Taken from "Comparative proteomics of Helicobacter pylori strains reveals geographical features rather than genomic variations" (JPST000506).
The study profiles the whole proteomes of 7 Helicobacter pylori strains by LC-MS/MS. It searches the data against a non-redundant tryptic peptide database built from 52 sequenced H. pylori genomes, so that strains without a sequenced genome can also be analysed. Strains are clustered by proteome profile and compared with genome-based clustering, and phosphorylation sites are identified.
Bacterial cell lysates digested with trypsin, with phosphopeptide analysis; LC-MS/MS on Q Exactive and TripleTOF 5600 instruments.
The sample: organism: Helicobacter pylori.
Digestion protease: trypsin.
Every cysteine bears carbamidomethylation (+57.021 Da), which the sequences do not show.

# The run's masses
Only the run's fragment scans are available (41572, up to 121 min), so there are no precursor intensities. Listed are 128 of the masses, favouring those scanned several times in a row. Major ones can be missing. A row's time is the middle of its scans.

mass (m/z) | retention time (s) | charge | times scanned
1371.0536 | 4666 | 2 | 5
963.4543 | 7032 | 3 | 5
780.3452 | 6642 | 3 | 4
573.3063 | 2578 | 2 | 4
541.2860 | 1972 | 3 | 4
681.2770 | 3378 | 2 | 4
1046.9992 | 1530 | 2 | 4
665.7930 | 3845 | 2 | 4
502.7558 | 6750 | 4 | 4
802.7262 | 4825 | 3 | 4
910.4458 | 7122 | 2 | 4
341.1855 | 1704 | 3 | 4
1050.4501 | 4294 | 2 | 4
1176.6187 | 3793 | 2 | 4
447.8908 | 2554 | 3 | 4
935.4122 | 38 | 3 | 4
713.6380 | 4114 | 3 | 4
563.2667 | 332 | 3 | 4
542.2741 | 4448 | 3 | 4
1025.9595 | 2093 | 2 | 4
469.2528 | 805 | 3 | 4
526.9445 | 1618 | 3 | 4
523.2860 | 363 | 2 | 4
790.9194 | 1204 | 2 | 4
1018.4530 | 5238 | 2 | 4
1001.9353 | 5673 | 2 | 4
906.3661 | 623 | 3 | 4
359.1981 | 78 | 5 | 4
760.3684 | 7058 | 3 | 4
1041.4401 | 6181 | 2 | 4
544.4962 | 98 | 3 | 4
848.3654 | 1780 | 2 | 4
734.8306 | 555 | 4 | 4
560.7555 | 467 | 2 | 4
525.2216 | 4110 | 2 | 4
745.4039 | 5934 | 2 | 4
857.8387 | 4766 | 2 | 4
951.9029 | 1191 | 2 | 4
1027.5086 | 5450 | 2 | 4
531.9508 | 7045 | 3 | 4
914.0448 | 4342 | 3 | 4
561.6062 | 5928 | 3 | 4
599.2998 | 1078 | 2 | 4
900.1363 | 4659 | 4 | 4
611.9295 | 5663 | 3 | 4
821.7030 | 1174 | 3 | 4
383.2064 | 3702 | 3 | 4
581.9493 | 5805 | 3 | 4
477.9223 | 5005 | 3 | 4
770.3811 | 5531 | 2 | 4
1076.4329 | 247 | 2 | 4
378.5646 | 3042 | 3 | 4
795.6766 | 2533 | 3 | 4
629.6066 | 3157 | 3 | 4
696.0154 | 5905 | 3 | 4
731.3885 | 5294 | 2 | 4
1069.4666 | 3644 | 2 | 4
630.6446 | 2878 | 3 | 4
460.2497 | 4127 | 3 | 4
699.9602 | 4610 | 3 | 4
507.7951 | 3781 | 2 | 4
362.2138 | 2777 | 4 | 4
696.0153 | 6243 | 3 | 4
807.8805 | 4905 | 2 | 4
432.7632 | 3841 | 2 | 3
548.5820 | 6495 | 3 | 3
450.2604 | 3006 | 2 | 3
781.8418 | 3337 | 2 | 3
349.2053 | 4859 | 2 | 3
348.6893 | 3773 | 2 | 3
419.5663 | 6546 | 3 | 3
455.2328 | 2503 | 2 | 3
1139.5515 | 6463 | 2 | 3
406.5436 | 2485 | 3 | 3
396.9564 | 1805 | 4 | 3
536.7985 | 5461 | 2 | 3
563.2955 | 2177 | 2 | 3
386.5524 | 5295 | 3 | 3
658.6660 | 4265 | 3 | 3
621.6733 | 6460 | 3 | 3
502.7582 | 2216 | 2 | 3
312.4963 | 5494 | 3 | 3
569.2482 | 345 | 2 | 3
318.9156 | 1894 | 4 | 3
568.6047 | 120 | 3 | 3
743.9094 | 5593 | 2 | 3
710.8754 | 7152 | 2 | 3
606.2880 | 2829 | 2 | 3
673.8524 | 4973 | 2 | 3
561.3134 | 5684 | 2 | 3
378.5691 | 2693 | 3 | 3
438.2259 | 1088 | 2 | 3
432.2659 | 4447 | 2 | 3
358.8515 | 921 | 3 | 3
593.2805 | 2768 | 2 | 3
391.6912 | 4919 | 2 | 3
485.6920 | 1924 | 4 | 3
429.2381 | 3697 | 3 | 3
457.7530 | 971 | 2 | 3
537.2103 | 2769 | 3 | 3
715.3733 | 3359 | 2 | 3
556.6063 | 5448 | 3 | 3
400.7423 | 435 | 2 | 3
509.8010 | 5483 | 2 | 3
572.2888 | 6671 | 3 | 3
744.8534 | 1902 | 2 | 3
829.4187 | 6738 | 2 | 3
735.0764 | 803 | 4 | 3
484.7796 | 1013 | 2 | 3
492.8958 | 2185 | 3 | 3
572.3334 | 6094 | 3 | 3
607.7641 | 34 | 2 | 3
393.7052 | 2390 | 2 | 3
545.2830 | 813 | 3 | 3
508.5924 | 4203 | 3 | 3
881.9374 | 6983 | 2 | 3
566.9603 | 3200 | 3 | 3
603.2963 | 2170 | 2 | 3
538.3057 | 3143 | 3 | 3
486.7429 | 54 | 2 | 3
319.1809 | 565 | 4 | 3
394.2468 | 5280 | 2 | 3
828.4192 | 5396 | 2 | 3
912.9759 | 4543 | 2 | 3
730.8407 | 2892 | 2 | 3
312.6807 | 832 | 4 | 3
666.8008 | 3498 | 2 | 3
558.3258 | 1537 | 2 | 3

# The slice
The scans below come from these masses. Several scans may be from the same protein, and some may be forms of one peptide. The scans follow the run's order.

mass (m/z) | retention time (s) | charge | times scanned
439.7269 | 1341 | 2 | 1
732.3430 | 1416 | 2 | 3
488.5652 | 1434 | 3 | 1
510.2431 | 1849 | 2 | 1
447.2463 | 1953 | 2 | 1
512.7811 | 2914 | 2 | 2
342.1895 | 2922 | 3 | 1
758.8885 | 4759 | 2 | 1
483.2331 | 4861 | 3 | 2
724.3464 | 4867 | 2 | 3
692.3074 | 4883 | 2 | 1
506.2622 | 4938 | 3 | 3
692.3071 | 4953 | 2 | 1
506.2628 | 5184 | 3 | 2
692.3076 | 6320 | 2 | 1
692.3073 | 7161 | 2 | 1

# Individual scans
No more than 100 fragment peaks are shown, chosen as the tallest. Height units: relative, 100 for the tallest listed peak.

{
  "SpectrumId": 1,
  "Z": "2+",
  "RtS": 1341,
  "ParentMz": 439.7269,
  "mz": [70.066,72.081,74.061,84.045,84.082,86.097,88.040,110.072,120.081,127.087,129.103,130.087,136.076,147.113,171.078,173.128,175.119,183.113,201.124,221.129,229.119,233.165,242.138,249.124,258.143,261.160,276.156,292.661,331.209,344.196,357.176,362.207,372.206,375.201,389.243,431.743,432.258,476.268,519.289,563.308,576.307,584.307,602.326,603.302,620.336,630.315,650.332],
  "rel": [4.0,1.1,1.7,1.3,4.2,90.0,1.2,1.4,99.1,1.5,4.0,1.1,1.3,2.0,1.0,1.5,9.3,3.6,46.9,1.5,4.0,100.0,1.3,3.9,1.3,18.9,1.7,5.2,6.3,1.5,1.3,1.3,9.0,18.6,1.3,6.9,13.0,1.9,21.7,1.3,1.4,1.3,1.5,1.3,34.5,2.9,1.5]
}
Best hit: DLSSSLEK, probability 0.99
Source protein: Flagellin B (flaB, Q07911)
Fragment assignments: 147.11 -> y1 +K | 276.16 -> y2 +E | 389.24 -> y3 +L | 476.27 -> y4 +S | 563.31 -> y5 +S | 650.33 -> y6 +S | 229.12 -> b2 +DL | 603.30 -> b6 | 129.10 -> y1-H2O | 130.09 -> y1-NH3 | 258.14 -> y2-H2O | 88.04 -> a1 | 201.12 -> a2 | 84.05 -> immonium E-H2O | 84.08 -> immonium K-NH3 | 86.10 -> immonium L/I

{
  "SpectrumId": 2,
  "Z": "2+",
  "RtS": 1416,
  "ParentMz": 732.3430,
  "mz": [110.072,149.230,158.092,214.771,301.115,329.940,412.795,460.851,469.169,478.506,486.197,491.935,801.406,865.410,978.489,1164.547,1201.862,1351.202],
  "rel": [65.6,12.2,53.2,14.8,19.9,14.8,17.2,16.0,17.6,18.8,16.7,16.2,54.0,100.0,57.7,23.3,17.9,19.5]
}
Best hit: NANDAIGM[Oxidation]VQTADK, probability 0.60 / something else, probability 0.40
Source protein: Flagellin B (flaB, Q07911), if the peptide is right
Fragment assignments: 865.41 -> y8 | 978.49 -> y9 +I | 1164.55 -> y11 +DA | 486.20 -> b5 | 801.41 -> y8-CH4SO | 469.17 -> b5-NH3 | 158.09 -> a2 | 301.12 -> int(AND)

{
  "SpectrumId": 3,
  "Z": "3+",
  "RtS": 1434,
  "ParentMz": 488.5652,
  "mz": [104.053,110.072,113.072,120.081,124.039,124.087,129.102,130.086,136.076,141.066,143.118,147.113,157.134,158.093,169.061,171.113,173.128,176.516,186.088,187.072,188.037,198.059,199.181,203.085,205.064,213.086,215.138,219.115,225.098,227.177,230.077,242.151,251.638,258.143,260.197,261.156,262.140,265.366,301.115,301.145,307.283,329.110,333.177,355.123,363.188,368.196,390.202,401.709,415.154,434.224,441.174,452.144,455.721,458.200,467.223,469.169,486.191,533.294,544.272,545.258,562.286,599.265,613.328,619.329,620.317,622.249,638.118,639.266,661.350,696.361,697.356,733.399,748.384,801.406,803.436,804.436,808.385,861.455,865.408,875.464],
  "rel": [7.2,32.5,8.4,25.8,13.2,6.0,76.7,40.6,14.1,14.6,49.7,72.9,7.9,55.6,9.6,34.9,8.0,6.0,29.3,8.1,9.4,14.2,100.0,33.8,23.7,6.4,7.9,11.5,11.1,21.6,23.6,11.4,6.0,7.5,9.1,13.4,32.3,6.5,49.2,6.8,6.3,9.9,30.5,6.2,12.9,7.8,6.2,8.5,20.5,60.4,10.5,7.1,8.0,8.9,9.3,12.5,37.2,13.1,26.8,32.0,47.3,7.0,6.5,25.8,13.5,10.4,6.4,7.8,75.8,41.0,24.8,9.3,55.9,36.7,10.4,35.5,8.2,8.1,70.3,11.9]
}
Best hit: NANDAIGM[Oxidation]VQTADK, probability 0.99
Source protein: Flagellin B (flaB, Q07911)
Fragment assignments: 147.11 -> y1 +K | 262.14 -> y2 +D | 333.18 -> y3 +A | 434.22 -> y4 +T | 562.29 -> y5 +Q | 661.35 -> y6 +V | 808.39 -> y7 +M[Oxidation] | 865.41 -> y8 +G | 186.09 -> b2 +NA | 415.15 -> b4 +ND | 486.19 -> b5 +A | 129.10 -> y1-H2O | 130.09 -> y1-NH3 | 544.27 -> y5-H2O | 545.26 -> y5-NH3 | 801.41 -> y8-CH4SO | 169.06 -> b2-NH3 | 469.17 -> b5-NH3 | 158.09 -> a2 | 458.20 -> a5 | 242.15 -> int(AIG) | 301.12 -> int(AND) | 104.05 -> immonium M

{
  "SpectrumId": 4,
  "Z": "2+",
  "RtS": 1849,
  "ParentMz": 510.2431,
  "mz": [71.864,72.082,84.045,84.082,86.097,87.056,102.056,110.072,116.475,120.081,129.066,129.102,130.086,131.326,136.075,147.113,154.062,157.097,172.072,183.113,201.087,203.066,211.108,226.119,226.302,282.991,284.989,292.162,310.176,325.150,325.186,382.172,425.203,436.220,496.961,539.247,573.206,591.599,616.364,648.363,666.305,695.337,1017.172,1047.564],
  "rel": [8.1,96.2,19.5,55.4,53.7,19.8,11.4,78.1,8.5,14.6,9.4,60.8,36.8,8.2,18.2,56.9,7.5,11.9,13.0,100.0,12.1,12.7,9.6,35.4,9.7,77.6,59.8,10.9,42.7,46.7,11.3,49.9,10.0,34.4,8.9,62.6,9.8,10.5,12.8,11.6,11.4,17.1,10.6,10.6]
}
Best hit: [Gln->pyro-Glu]-QVNGVNDYK, probability 0.99
Source protein: Flagellin B (flaB, Q07911)
Fragment assignments: 147.11 -> y1 +K | 310.18 -> y2 +Y | 425.20 -> y3 +D | 539.25 -> y4 +N | 695.34 -> y6 +GV | 211.11 -> b2 +[Gln->pyro-Glu]-QV | 325.15 -> b3 +N | 382.17 -> b4 +G | 129.10 -> y1-H2O | 130.09 -> y1-NH3 | 84.05 -> a1 | 183.11 -> a2 | 157.10 -> int(GV) | 172.07 -> int(NG) | 72.08 -> immonium V | 84.08 -> immonium K-NH3 | 87.06 -> immonium N | 136.08 -> immonium Y

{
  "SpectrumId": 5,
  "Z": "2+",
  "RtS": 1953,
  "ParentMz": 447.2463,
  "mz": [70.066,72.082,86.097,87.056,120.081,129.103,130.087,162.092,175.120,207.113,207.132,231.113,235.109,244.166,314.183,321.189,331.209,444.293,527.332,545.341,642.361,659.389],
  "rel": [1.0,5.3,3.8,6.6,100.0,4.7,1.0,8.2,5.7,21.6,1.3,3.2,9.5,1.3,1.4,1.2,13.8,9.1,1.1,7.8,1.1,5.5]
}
Best hit: FSNTLGVR, probability 0.99
Source protein: Flagellin B (flaB, Q07911)
Fragment assignments: 175.12 -> y1 +R | 331.21 -> y3 +GV | 444.29 -> y4 +L | 545.34 -> y5 +T | 659.39 -> y6 +N | 235.11 -> b2 +FS | 314.18 -> y3-NH3 | 527.33 -> y5-H2O | 642.36 -> y6-NH3 | 321.19 -> y6-H2O²⁺ | 207.11 -> a2 | 72.08 -> immonium V | 86.10 -> immonium L/I | 87.06 -> immonium N | 120.08 -> immonium F

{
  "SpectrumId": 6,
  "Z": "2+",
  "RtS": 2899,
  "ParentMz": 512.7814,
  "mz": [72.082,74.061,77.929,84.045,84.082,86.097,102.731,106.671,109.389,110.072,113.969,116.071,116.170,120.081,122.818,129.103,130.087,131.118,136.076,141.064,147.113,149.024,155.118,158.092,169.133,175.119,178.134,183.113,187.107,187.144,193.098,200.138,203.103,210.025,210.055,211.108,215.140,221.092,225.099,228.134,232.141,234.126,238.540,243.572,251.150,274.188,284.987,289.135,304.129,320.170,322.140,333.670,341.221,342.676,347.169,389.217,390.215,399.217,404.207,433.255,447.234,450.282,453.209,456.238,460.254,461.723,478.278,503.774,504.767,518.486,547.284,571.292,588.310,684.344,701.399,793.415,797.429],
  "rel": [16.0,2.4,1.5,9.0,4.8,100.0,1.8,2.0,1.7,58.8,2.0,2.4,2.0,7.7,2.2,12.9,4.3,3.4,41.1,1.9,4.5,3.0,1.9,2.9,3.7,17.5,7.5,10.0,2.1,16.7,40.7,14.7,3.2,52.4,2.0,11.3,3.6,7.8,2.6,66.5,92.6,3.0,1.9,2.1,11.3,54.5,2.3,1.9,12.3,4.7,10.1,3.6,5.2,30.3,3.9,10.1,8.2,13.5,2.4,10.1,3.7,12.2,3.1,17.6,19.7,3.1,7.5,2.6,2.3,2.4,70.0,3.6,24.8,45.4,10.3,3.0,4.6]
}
Best hit: INLHSIDGR, probability 0.99
Source protein: Flagellin B (flaB, Q07911)
Fragment assignments: 175.12 -> y1 +R | 232.14 -> y2 +G | 347.17 -> y3 +D | 460.25 -> y4 +I | 547.28 -> y5 +S | 684.34 -> y6 +H | 342.68 -> y6²⁺ | 797.43 -> y7 +L | 399.22 -> y7²⁺ | 456.24 -> y8²⁺ +N | 228.13 -> b2 +IN | 341.22 -> b3 +L | 478.28 -> b4 +H | 793.42 -> b7 +SID | 158.09 -> y1-NH3 | 333.67 -> y6-H2O²⁺ | 390.22 -> y7-H2O²⁺ | 447.23 -> y8-H2O²⁺ | 211.11 -> b2-NH3 | 200.14 -> a2 | 450.28 -> a4 | 503.77 -> precursor-H2O²⁺ | 225.10 -> int(HS) | 251.15 -> int(LH) | 453.21 -> int(HSID) | 86.10 -> immonium L/I | 110.07 -> immonium H
Apparently also in the isolation window: GYTLQADVR [z=2] - 221.09 -> b2 | 274.19 -> y2 | 322.14 -> b3 | 389.22 -> y3 | 588.31 -> y5 | 701.40 -> y6

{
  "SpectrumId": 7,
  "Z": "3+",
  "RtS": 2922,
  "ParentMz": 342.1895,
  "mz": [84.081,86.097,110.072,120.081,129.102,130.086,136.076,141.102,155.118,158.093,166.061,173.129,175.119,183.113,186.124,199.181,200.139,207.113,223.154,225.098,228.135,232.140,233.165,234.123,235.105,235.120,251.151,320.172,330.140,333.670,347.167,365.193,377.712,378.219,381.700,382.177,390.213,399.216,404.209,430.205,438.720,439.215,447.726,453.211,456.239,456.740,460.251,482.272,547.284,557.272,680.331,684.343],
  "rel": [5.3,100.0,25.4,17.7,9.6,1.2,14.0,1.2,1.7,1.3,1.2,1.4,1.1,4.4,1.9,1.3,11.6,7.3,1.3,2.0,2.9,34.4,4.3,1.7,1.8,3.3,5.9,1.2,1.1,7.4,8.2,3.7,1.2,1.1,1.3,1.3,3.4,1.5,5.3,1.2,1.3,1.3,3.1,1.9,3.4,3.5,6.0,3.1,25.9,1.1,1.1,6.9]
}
Same neutral mass as scan 6, at another charge and at about the same time. Recurring here: that scan's y1, y2, y3, y4, y5, y6, y7²⁺ and y8²⁺.
Best hit: INLHSIDGR, probability 0.99
Source protein: Flagellin B (flaB, Q07911)
Fragment assignments: 175.12 -> y1 +R | 232.14 -> y2 +G | 347.17 -> y3 +D | 460.25 -> y4 +I | 547.28 -> y5 +S | 684.34 -> y6 +H | 399.22 -> y7²⁺ +L | 456.24 -> y8²⁺ +N | 228.14 -> b2 +IN | 158.09 -> y1-NH3 | 330.14 -> y3-NH3 | 333.67 -> y6-H2O²⁺ | 390.21 -> y7-H2O²⁺ | 447.73 -> y8-NH3²⁺ | 200.14 -> a2 | 223.15 -> int(LH-CO) | 225.10 -> int(HS) | 251.15 -> int(LH) | 365.19 -> int(NLH) | 453.21 -> int(HSID) | 86.10 -> immonium L/I | 110.07 -> immonium H | 456.74 -> y8²⁺ iso1

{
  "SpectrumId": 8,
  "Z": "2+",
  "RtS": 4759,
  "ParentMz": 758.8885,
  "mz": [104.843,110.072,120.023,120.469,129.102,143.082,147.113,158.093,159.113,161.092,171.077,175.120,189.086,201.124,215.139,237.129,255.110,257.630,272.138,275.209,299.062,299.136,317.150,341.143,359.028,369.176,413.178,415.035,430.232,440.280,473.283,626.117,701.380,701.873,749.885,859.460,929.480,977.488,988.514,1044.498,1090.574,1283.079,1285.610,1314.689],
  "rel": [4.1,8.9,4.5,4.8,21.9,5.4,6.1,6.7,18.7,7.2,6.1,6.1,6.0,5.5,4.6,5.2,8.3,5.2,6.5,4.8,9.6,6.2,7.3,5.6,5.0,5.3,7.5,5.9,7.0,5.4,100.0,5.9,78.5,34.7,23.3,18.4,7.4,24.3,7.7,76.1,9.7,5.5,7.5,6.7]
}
Best hit: DRTGVEASLDIQGR, probability 0.99
Source protein: Flagellin B (flaB, Q07911)
Fragment assignments: 175.12 -> y1 +R | 473.28 -> y4 +IQG | 701.38 -> y6 +LD | 859.46 -> y8 +AS | 430.23 -> y8²⁺ | 988.51 -> y9 +E | 272.14 -> b2 +DR | 929.48 -> b9 | 1044.50 -> b10 +D | 158.09 -> y1-NH3 | 255.11 -> b2-NH3 | 413.18 -> b4-NH3 | 749.89 -> precursor-H2O²⁺ | 201.12 -> int(SL)

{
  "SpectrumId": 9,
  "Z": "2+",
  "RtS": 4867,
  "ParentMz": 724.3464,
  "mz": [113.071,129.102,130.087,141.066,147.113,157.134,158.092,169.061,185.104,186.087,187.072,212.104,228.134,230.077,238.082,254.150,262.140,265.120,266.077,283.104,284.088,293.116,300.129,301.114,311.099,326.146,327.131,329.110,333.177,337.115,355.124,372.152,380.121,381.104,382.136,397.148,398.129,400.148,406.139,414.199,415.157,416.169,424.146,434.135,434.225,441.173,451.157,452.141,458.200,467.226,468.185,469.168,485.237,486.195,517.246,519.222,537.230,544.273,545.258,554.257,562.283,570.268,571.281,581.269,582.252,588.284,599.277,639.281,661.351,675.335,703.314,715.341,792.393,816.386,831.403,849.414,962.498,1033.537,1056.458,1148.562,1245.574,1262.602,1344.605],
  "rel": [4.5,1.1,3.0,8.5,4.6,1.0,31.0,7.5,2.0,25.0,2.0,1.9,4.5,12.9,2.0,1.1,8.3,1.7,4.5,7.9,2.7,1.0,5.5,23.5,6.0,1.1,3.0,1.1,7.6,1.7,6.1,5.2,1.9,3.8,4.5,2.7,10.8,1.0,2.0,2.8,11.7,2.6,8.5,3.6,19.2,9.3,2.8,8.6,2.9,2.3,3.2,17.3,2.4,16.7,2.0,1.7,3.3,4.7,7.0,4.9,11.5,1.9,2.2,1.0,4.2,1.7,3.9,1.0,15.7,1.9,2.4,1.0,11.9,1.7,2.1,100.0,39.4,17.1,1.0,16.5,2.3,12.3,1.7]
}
Compared with scan 3, this peptide measures about 16.00 Da lighter. The peaks in common include scan 3's b4, b5, y1, y2, y3, y4, y5 and y6. Shifted by that mass: that scan's y7 to 792.39, y8 to 849.41.
Best hit: NANDAIGMVQTADK, probability 0.99
Source protein: Flagellin B (flaB, Q07911)
Fragment assignments: 147.11 -> y1 +K | 262.14 -> y2 +D | 333.18 -> y3 +A | 434.23 -> y4 +T | 562.28 -> y5 +Q | 661.35 -> y6 +V | 792.39 -> y7 +M | 849.41 -> y8 +G | 962.50 -> y9 +I | 1033.54 -> y10 +A | 1148.56 -> y11 +D | 1262.60 -> y12 +N | 186.09 -> b2 +NA | 300.13 -> b3 +N | 415.16 -> b4 +D | 486.20 -> b5 +A | 599.28 -> b6 +I | 129.10 -> y1-H2O | 130.09 -> y1-NH3 | 544.27 -> y5-H2O | 545.26 -> y5-NH3 | 831.40 -> y8-H2O | 1245.57 -> y12-NH3 | 169.06 -> b2-NH3 | 283.10 -> b3-NH3 | 397.15 -> b4-H2O | 398.13 -> b4-NH3 | 468.19 -> b5-H2O | 469.17 -> b5-NH3 | 581.27 -> b6-H2O | 582.25 -> b6-NH3 | 158.09 -> a2 | 458.20 -> a5 | 571.28 -> a6 | 715.34 -> precursor-H2O²⁺ | 187.07 -> int(DA) | 228.13 -> int(VQ) | 230.08 -> int(ND) | 301.11 -> int(AND) | 372.15 -> int(ANDA) | 414.20 -> int(NDAI)

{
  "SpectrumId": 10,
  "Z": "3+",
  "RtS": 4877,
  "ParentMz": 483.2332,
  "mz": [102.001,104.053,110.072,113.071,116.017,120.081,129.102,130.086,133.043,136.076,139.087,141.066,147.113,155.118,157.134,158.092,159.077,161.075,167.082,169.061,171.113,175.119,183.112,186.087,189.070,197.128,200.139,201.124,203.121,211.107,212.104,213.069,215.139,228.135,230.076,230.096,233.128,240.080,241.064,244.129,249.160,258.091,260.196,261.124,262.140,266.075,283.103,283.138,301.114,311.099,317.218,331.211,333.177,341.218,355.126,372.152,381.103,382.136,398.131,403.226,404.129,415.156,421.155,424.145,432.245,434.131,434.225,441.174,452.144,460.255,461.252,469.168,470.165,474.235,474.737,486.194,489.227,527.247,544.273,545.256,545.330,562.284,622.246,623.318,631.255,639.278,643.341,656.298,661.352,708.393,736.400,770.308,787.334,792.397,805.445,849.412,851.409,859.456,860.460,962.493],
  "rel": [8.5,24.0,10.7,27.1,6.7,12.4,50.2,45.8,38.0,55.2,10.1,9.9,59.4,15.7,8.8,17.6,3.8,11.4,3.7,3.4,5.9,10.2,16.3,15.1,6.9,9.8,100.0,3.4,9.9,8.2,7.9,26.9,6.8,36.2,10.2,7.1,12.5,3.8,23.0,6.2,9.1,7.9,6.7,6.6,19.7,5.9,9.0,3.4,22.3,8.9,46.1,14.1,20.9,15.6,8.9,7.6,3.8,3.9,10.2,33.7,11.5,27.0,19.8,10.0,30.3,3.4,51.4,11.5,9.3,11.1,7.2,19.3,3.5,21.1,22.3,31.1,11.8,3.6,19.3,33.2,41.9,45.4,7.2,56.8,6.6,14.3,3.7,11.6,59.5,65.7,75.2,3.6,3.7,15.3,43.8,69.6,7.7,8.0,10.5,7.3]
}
Same neutral mass as scan 9, at another charge and at about the same time. The peaks in common include that scan's y2, y3, y4, y5, y6, y7, y8 and y9.
Best hit: NANDAIGMVQTADK, probability 0.99
Source protein: Flagellin B (flaB, Q07911)
Fragment assignments: 147.11 -> y1 +K | 262.14 -> y2 +D | 333.18 -> y3 +A | 434.23 -> y4 +T | 562.28 -> y5 +Q | 661.35 -> y6 +V | 792.40 -> y7 +M | 849.41 -> y8 +G | 962.49 -> y9 +I | 186.09 -> b2 +NA | 415.16 -> b4 +ND | 486.19 -> b5 +A | 656.30 -> b7 +IG | 787.33 -> b8 +M | 129.10 -> y1-H2O | 130.09 -> y1-NH3 | 244.13 -> y2-H2O | 544.27 -> y5-H2O | 545.26 -> y5-NH3 | 643.34 -> y6-H2O | 169.06 -> b2-NH3 | 283.10 -> b3-NH3 | 398.13 -> b4-NH3 | 469.17 -> b5-NH3 | 639.28 -> b7-NH3 | 770.31 -> b8-NH3 | 158.09 -> a2 | 301.11 -> int(AND) | 372.15 -> int(ANDA) | 104.05 -> immonium M
Apparently also in the isolation window: CPYLDGLK [z=2] - 258.09 -> b2 | 260.20 -> y2 | 317.22 -> y3 | 421.16 -> b3 | 432.25 -> y4 | 545.33 -> y5 | 708.39 -> y6 | 805.45 -> y7

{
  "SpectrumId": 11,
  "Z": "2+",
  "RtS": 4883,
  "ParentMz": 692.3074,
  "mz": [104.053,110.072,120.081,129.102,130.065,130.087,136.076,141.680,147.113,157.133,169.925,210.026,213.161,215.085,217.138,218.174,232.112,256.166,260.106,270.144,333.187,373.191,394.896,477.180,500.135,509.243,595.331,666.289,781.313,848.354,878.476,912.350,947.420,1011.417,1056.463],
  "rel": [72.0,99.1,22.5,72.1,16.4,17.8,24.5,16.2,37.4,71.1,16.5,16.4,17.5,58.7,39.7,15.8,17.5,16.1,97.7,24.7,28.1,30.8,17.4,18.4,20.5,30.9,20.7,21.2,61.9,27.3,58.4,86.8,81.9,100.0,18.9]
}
Best hit: GAMIVMDM[Oxidation]ADSAR, probability 0.99
Source protein: Flagellin B (flaB, Q07911)
Fragment assignments: 333.19 -> y3 +SAR | 666.29 -> y6 +M[Oxidation]AD | 781.31 -> y7 +D | 912.35 -> y8 +M | 1011.42 -> y9 +V | 260.11 -> b3 +GAM | 373.19 -> b4 +I | 848.35 -> y8-CH4SO | 947.42 -> y9-CH4SO | 232.11 -> a3 | 104.05 -> immonium M

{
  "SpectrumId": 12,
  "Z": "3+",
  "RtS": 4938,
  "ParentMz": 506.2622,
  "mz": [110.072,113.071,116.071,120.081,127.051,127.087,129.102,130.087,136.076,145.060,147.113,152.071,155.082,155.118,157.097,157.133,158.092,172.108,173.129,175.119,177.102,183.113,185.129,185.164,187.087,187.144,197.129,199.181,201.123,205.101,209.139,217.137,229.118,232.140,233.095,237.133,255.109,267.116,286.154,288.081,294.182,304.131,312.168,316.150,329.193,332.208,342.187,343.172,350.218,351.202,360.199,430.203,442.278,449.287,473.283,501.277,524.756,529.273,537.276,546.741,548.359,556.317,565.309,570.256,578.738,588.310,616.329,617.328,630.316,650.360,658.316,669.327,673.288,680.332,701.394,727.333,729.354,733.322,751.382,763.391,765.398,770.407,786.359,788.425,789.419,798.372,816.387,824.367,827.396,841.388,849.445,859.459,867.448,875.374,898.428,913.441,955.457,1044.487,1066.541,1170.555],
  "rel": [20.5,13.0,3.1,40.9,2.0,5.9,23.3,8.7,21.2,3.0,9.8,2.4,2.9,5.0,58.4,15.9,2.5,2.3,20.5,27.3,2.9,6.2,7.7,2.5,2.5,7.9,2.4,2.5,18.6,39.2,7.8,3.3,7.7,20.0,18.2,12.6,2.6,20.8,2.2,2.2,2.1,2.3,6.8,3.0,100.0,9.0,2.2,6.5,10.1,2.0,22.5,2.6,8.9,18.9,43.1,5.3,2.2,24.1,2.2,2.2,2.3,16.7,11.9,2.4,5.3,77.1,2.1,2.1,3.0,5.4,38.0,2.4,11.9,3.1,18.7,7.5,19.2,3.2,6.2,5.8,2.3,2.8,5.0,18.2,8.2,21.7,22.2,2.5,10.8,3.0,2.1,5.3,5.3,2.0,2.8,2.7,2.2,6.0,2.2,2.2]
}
Same neutral mass as scan 8, in a different charge state, but 3 min later. The peaks in common include that scan's b10, y1, y4, y6 and y8.
Best hit: DRTGVEASLDIQGR, probability 0.99
Source protein: Flagellin B (flaB, Q07911)
Fragment assignments: 175.12 -> y1 +R | 232.14 -> y2 +G | 360.20 -> y3 +Q | 473.28 -> y4 +I | 588.31 -> y5 +D | 701.39 -> y6 +L | 351.20 -> y6²⁺ | 788.43 -> y7 +S | 859.46 -> y8 +A | 430.20 -> b4 | 529.27 -> b5 +V | 658.32 -> b6 +E | 729.35 -> b7 +A | 816.39 -> b8 +S | 1044.49 -> b10 +LD | 158.09 -> y1-NH3 | 342.19 -> y3-H2O | 343.17 -> y3-NH3 | 255.11 -> b2-NH3 | 798.37 -> b8-H2O | 501.28 -> a5 | 630.32 -> a6 | 316.15 -> int(SLD)

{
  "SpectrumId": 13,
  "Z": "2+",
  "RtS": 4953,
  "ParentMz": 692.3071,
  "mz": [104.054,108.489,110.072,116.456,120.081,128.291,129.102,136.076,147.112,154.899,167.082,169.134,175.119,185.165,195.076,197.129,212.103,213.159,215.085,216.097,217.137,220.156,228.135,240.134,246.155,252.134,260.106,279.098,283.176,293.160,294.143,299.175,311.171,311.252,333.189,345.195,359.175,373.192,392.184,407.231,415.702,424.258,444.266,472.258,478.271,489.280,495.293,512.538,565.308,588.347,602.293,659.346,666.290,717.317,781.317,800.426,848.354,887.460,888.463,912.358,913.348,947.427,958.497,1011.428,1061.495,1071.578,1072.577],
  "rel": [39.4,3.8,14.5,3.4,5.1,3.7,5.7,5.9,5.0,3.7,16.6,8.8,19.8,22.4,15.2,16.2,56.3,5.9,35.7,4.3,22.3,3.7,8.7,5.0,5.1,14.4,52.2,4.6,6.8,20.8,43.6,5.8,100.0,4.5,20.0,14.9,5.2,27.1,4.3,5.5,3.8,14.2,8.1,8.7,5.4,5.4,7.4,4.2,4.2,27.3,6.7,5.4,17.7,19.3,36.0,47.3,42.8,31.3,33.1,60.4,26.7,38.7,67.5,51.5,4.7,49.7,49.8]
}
Same precursor as scan 11. The peaks in common include that scan's b3, b4, y3, y6, y7, y8 and y9.
Best hit: GAMIVMDM[Oxidation]ADSAR, probability 0.99
Source protein: Flagellin B (flaB, Q07911)
Fragment assignments: 175.12 -> y1 +R | 246.16 -> y2 +A | 333.19 -> y3 +S | 666.29 -> y6 +M[Oxidation]AD | 781.32 -> y7 +D | 912.36 -> y8 +M | 1011.43 -> y9 +V | 260.11 -> b3 +GAM | 373.19 -> b4 +I | 472.26 -> b5 +V | 602.29 -> y6-CH4SO | 717.32 -> y7-CH4SO | 848.35 -> y8-CH4SO | 947.43 -> y9-CH4SO | 345.20 -> a4 | 444.27 -> a5 | 104.05 -> immonium M
Apparently also in the isolation window: NPVIASPDVGGVTR [z=2] - 212.10 -> b2 | 311.17 -> b3 | 424.26 -> b4 | 489.28 -> y5 | 495.29 -> b5 | 588.35 -> y6 | 800.43 -> y8 | 887.46 -> y9 | 958.50 -> y10 | 1071.58 -> y11

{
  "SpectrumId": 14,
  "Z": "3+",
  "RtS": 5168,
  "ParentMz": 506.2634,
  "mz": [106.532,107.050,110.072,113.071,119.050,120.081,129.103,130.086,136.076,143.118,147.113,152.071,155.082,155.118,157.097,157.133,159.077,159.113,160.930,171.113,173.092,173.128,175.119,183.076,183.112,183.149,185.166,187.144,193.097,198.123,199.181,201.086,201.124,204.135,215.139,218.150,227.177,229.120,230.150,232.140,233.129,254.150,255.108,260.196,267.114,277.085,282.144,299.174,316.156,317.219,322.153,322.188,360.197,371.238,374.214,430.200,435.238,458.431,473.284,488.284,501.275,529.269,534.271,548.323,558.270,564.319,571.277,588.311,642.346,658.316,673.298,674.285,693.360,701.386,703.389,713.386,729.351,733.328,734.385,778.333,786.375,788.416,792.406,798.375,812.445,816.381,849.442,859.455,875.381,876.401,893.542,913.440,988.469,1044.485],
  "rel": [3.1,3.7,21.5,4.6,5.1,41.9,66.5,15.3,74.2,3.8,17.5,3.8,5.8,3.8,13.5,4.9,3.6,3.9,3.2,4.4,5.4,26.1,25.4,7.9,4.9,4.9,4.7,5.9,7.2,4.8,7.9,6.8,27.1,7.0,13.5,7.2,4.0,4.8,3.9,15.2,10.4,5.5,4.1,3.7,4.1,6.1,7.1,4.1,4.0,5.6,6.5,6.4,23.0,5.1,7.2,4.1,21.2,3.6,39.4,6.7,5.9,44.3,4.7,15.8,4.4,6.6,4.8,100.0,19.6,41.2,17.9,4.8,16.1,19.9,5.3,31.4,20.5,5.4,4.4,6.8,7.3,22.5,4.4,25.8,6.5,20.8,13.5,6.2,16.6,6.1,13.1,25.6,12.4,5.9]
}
Same precursor as scan 12, but 4 min later. The peaks in common include that scan's y1, y2, y3, y4, y5, y6, y7 and y8.
Best hit: DRTGVEASLDIQGR, probability 0.99
Source protein: Flagellin B (flaB, Q07911)
Fragment assignments: 175.12 -> y1 +R | 232.14 -> y2 +G | 360.20 -> y3 +Q | 473.28 -> y4 +I | 588.31 -> y5 +D | 701.39 -> y6 +L | 788.42 -> y7 +S | 859.46 -> y8 +A | 430.20 -> b4 | 529.27 -> b5 +V | 658.32 -> b6 +E | 729.35 -> b7 +A | 816.38 -> b8 +S | 1044.49 -> b10 +LD | 571.28 -> y5-NH3 | 255.11 -> b2-NH3 | 798.38 -> b8-H2O | 501.28 -> a5

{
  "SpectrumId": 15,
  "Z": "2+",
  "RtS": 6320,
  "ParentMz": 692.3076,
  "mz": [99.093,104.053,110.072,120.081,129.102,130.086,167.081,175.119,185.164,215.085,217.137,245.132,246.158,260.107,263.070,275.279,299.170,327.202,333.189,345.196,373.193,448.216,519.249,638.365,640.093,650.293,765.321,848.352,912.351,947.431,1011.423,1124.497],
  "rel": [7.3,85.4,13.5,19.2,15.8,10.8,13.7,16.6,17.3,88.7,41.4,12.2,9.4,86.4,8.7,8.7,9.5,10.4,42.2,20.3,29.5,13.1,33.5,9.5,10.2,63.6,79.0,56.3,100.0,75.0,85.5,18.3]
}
The same precursor as scan 11, but 24 min later. A modification may sit on another residue here, which would move the fragments between the two sites. The peaks in common include scan 11's b3, b4, y3, y8 and y9.
Best hit: GAMIVM[Oxidation]DMADSAR, probability 0.99
Source protein: Flagellin B (flaB, Q07911)
Fragment assignments: 175.12 -> y1 +R | 246.16 -> y2 +A | 333.19 -> y3 +S | 448.22 -> y4 +D | 519.25 -> y5 +A | 650.29 -> y6 +M | 765.32 -> y7 +D | 912.35 -> y8 +M[Oxidation] | 1011.42 -> y9 +V | 1124.50 -> y10 +I | 260.11 -> b3 +GAM | 373.19 -> b4 +I | 848.35 -> y8-CH4SO | 947.43 -> y9-CH4SO | 345.20 -> a4 | 217.14 -> int(MI-CO) | 245.13 -> int(MI) | 263.07 -> int(M[Oxidation]D) | 104.05 -> immonium M

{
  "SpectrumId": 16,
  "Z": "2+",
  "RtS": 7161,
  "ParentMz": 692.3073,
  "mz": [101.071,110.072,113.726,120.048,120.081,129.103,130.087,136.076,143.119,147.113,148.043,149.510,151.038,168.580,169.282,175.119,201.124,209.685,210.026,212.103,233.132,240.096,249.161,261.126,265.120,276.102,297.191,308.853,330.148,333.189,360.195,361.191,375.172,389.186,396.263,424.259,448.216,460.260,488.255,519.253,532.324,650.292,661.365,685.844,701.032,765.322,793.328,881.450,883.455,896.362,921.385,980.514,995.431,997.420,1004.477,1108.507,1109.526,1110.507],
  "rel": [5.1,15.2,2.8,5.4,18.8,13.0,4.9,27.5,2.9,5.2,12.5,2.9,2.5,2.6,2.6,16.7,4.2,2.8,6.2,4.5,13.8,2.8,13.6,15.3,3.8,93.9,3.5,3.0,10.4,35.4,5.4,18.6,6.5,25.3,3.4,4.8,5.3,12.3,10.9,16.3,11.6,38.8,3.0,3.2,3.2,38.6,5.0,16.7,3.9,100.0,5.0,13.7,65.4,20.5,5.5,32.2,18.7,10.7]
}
Same precursor as scan 15, but 14 min later. A modification may sit on another residue here, which would move the fragments between the two sites. Recurring here: that scan's y1, y3, y4, y5, y6 and y7.
Best hit: GAM[Oxidation]IVMDMADSAR, probability 0.99
Source protein: Flagellin B (flaB, Q07911)
Fragment assignments: 175.12 -> y1 +R | 333.19 -> y3 +SA | 448.22 -> y4 +D | 519.25 -> y5 +A | 650.29 -> y6 +M | 765.32 -> y7 +D | 896.36 -> y8 +M | 995.43 -> y9 +V | 1108.51 -> y10 +I | 276.10 -> b3 +GAM[Oxidation] | 389.19 -> b4 +I | 488.26 -> b5 +V | 212.10 -> b3-CH4SO | 424.26 -> b5-CH4SO | 101.07 -> a2 | 361.19 -> a4 | 460.26 -> a5 | 233.13 -> int(M[Oxidation]I-CO) | 261.13 -> int(M[Oxidation]I) | 360.20 -> int(M[Oxidation]IV)

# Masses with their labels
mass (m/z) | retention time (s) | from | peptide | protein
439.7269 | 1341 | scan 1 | DLSSSLEK | flaB
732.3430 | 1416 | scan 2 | NANDAIGM[Oxidation]VQTADK (uncertain) | flaB, if the peptide is right
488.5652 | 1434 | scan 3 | NANDAIGM[Oxidation]VQTADK | flaB
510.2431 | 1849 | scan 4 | [Gln->pyro-Glu]-QVNGVNDYK | flaB
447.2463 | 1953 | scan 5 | FSNTLGVR | flaB
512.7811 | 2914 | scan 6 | INLHSIDGR | flaB
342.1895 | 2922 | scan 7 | INLHSIDGR | flaB
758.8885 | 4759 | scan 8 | DRTGVEASLDIQGR | flaB
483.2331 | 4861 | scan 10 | NANDAIGMVQTADK | flaB
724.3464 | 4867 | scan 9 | NANDAIGMVQTADK | flaB
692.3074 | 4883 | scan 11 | GAMIVMDM[Oxidation]ADSAR | flaB
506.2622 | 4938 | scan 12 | DRTGVEASLDIQGR | flaB
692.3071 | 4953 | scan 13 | GAMIVMDM[Oxidation]ADSAR | flaB
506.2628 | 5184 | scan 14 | DRTGVEASLDIQGR | flaB
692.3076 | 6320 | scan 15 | GAMIVM[Oxidation]DMADSAR | flaB
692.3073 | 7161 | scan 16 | GAM[Oxidation]IVMDMADSAR | flaB

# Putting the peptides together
- Scans 1, 3, 4, 5, 6, 7, 8, 9, 10, 11, 12, 13, 14, 15 and 16: 7 peptides of Flagellin B (flaB, Q07911). These scans cover residues 24-31, 67-80, 202-210, 234-241, 293-315 and 423-435 of its 514 residues. Scan 2 may belong here too.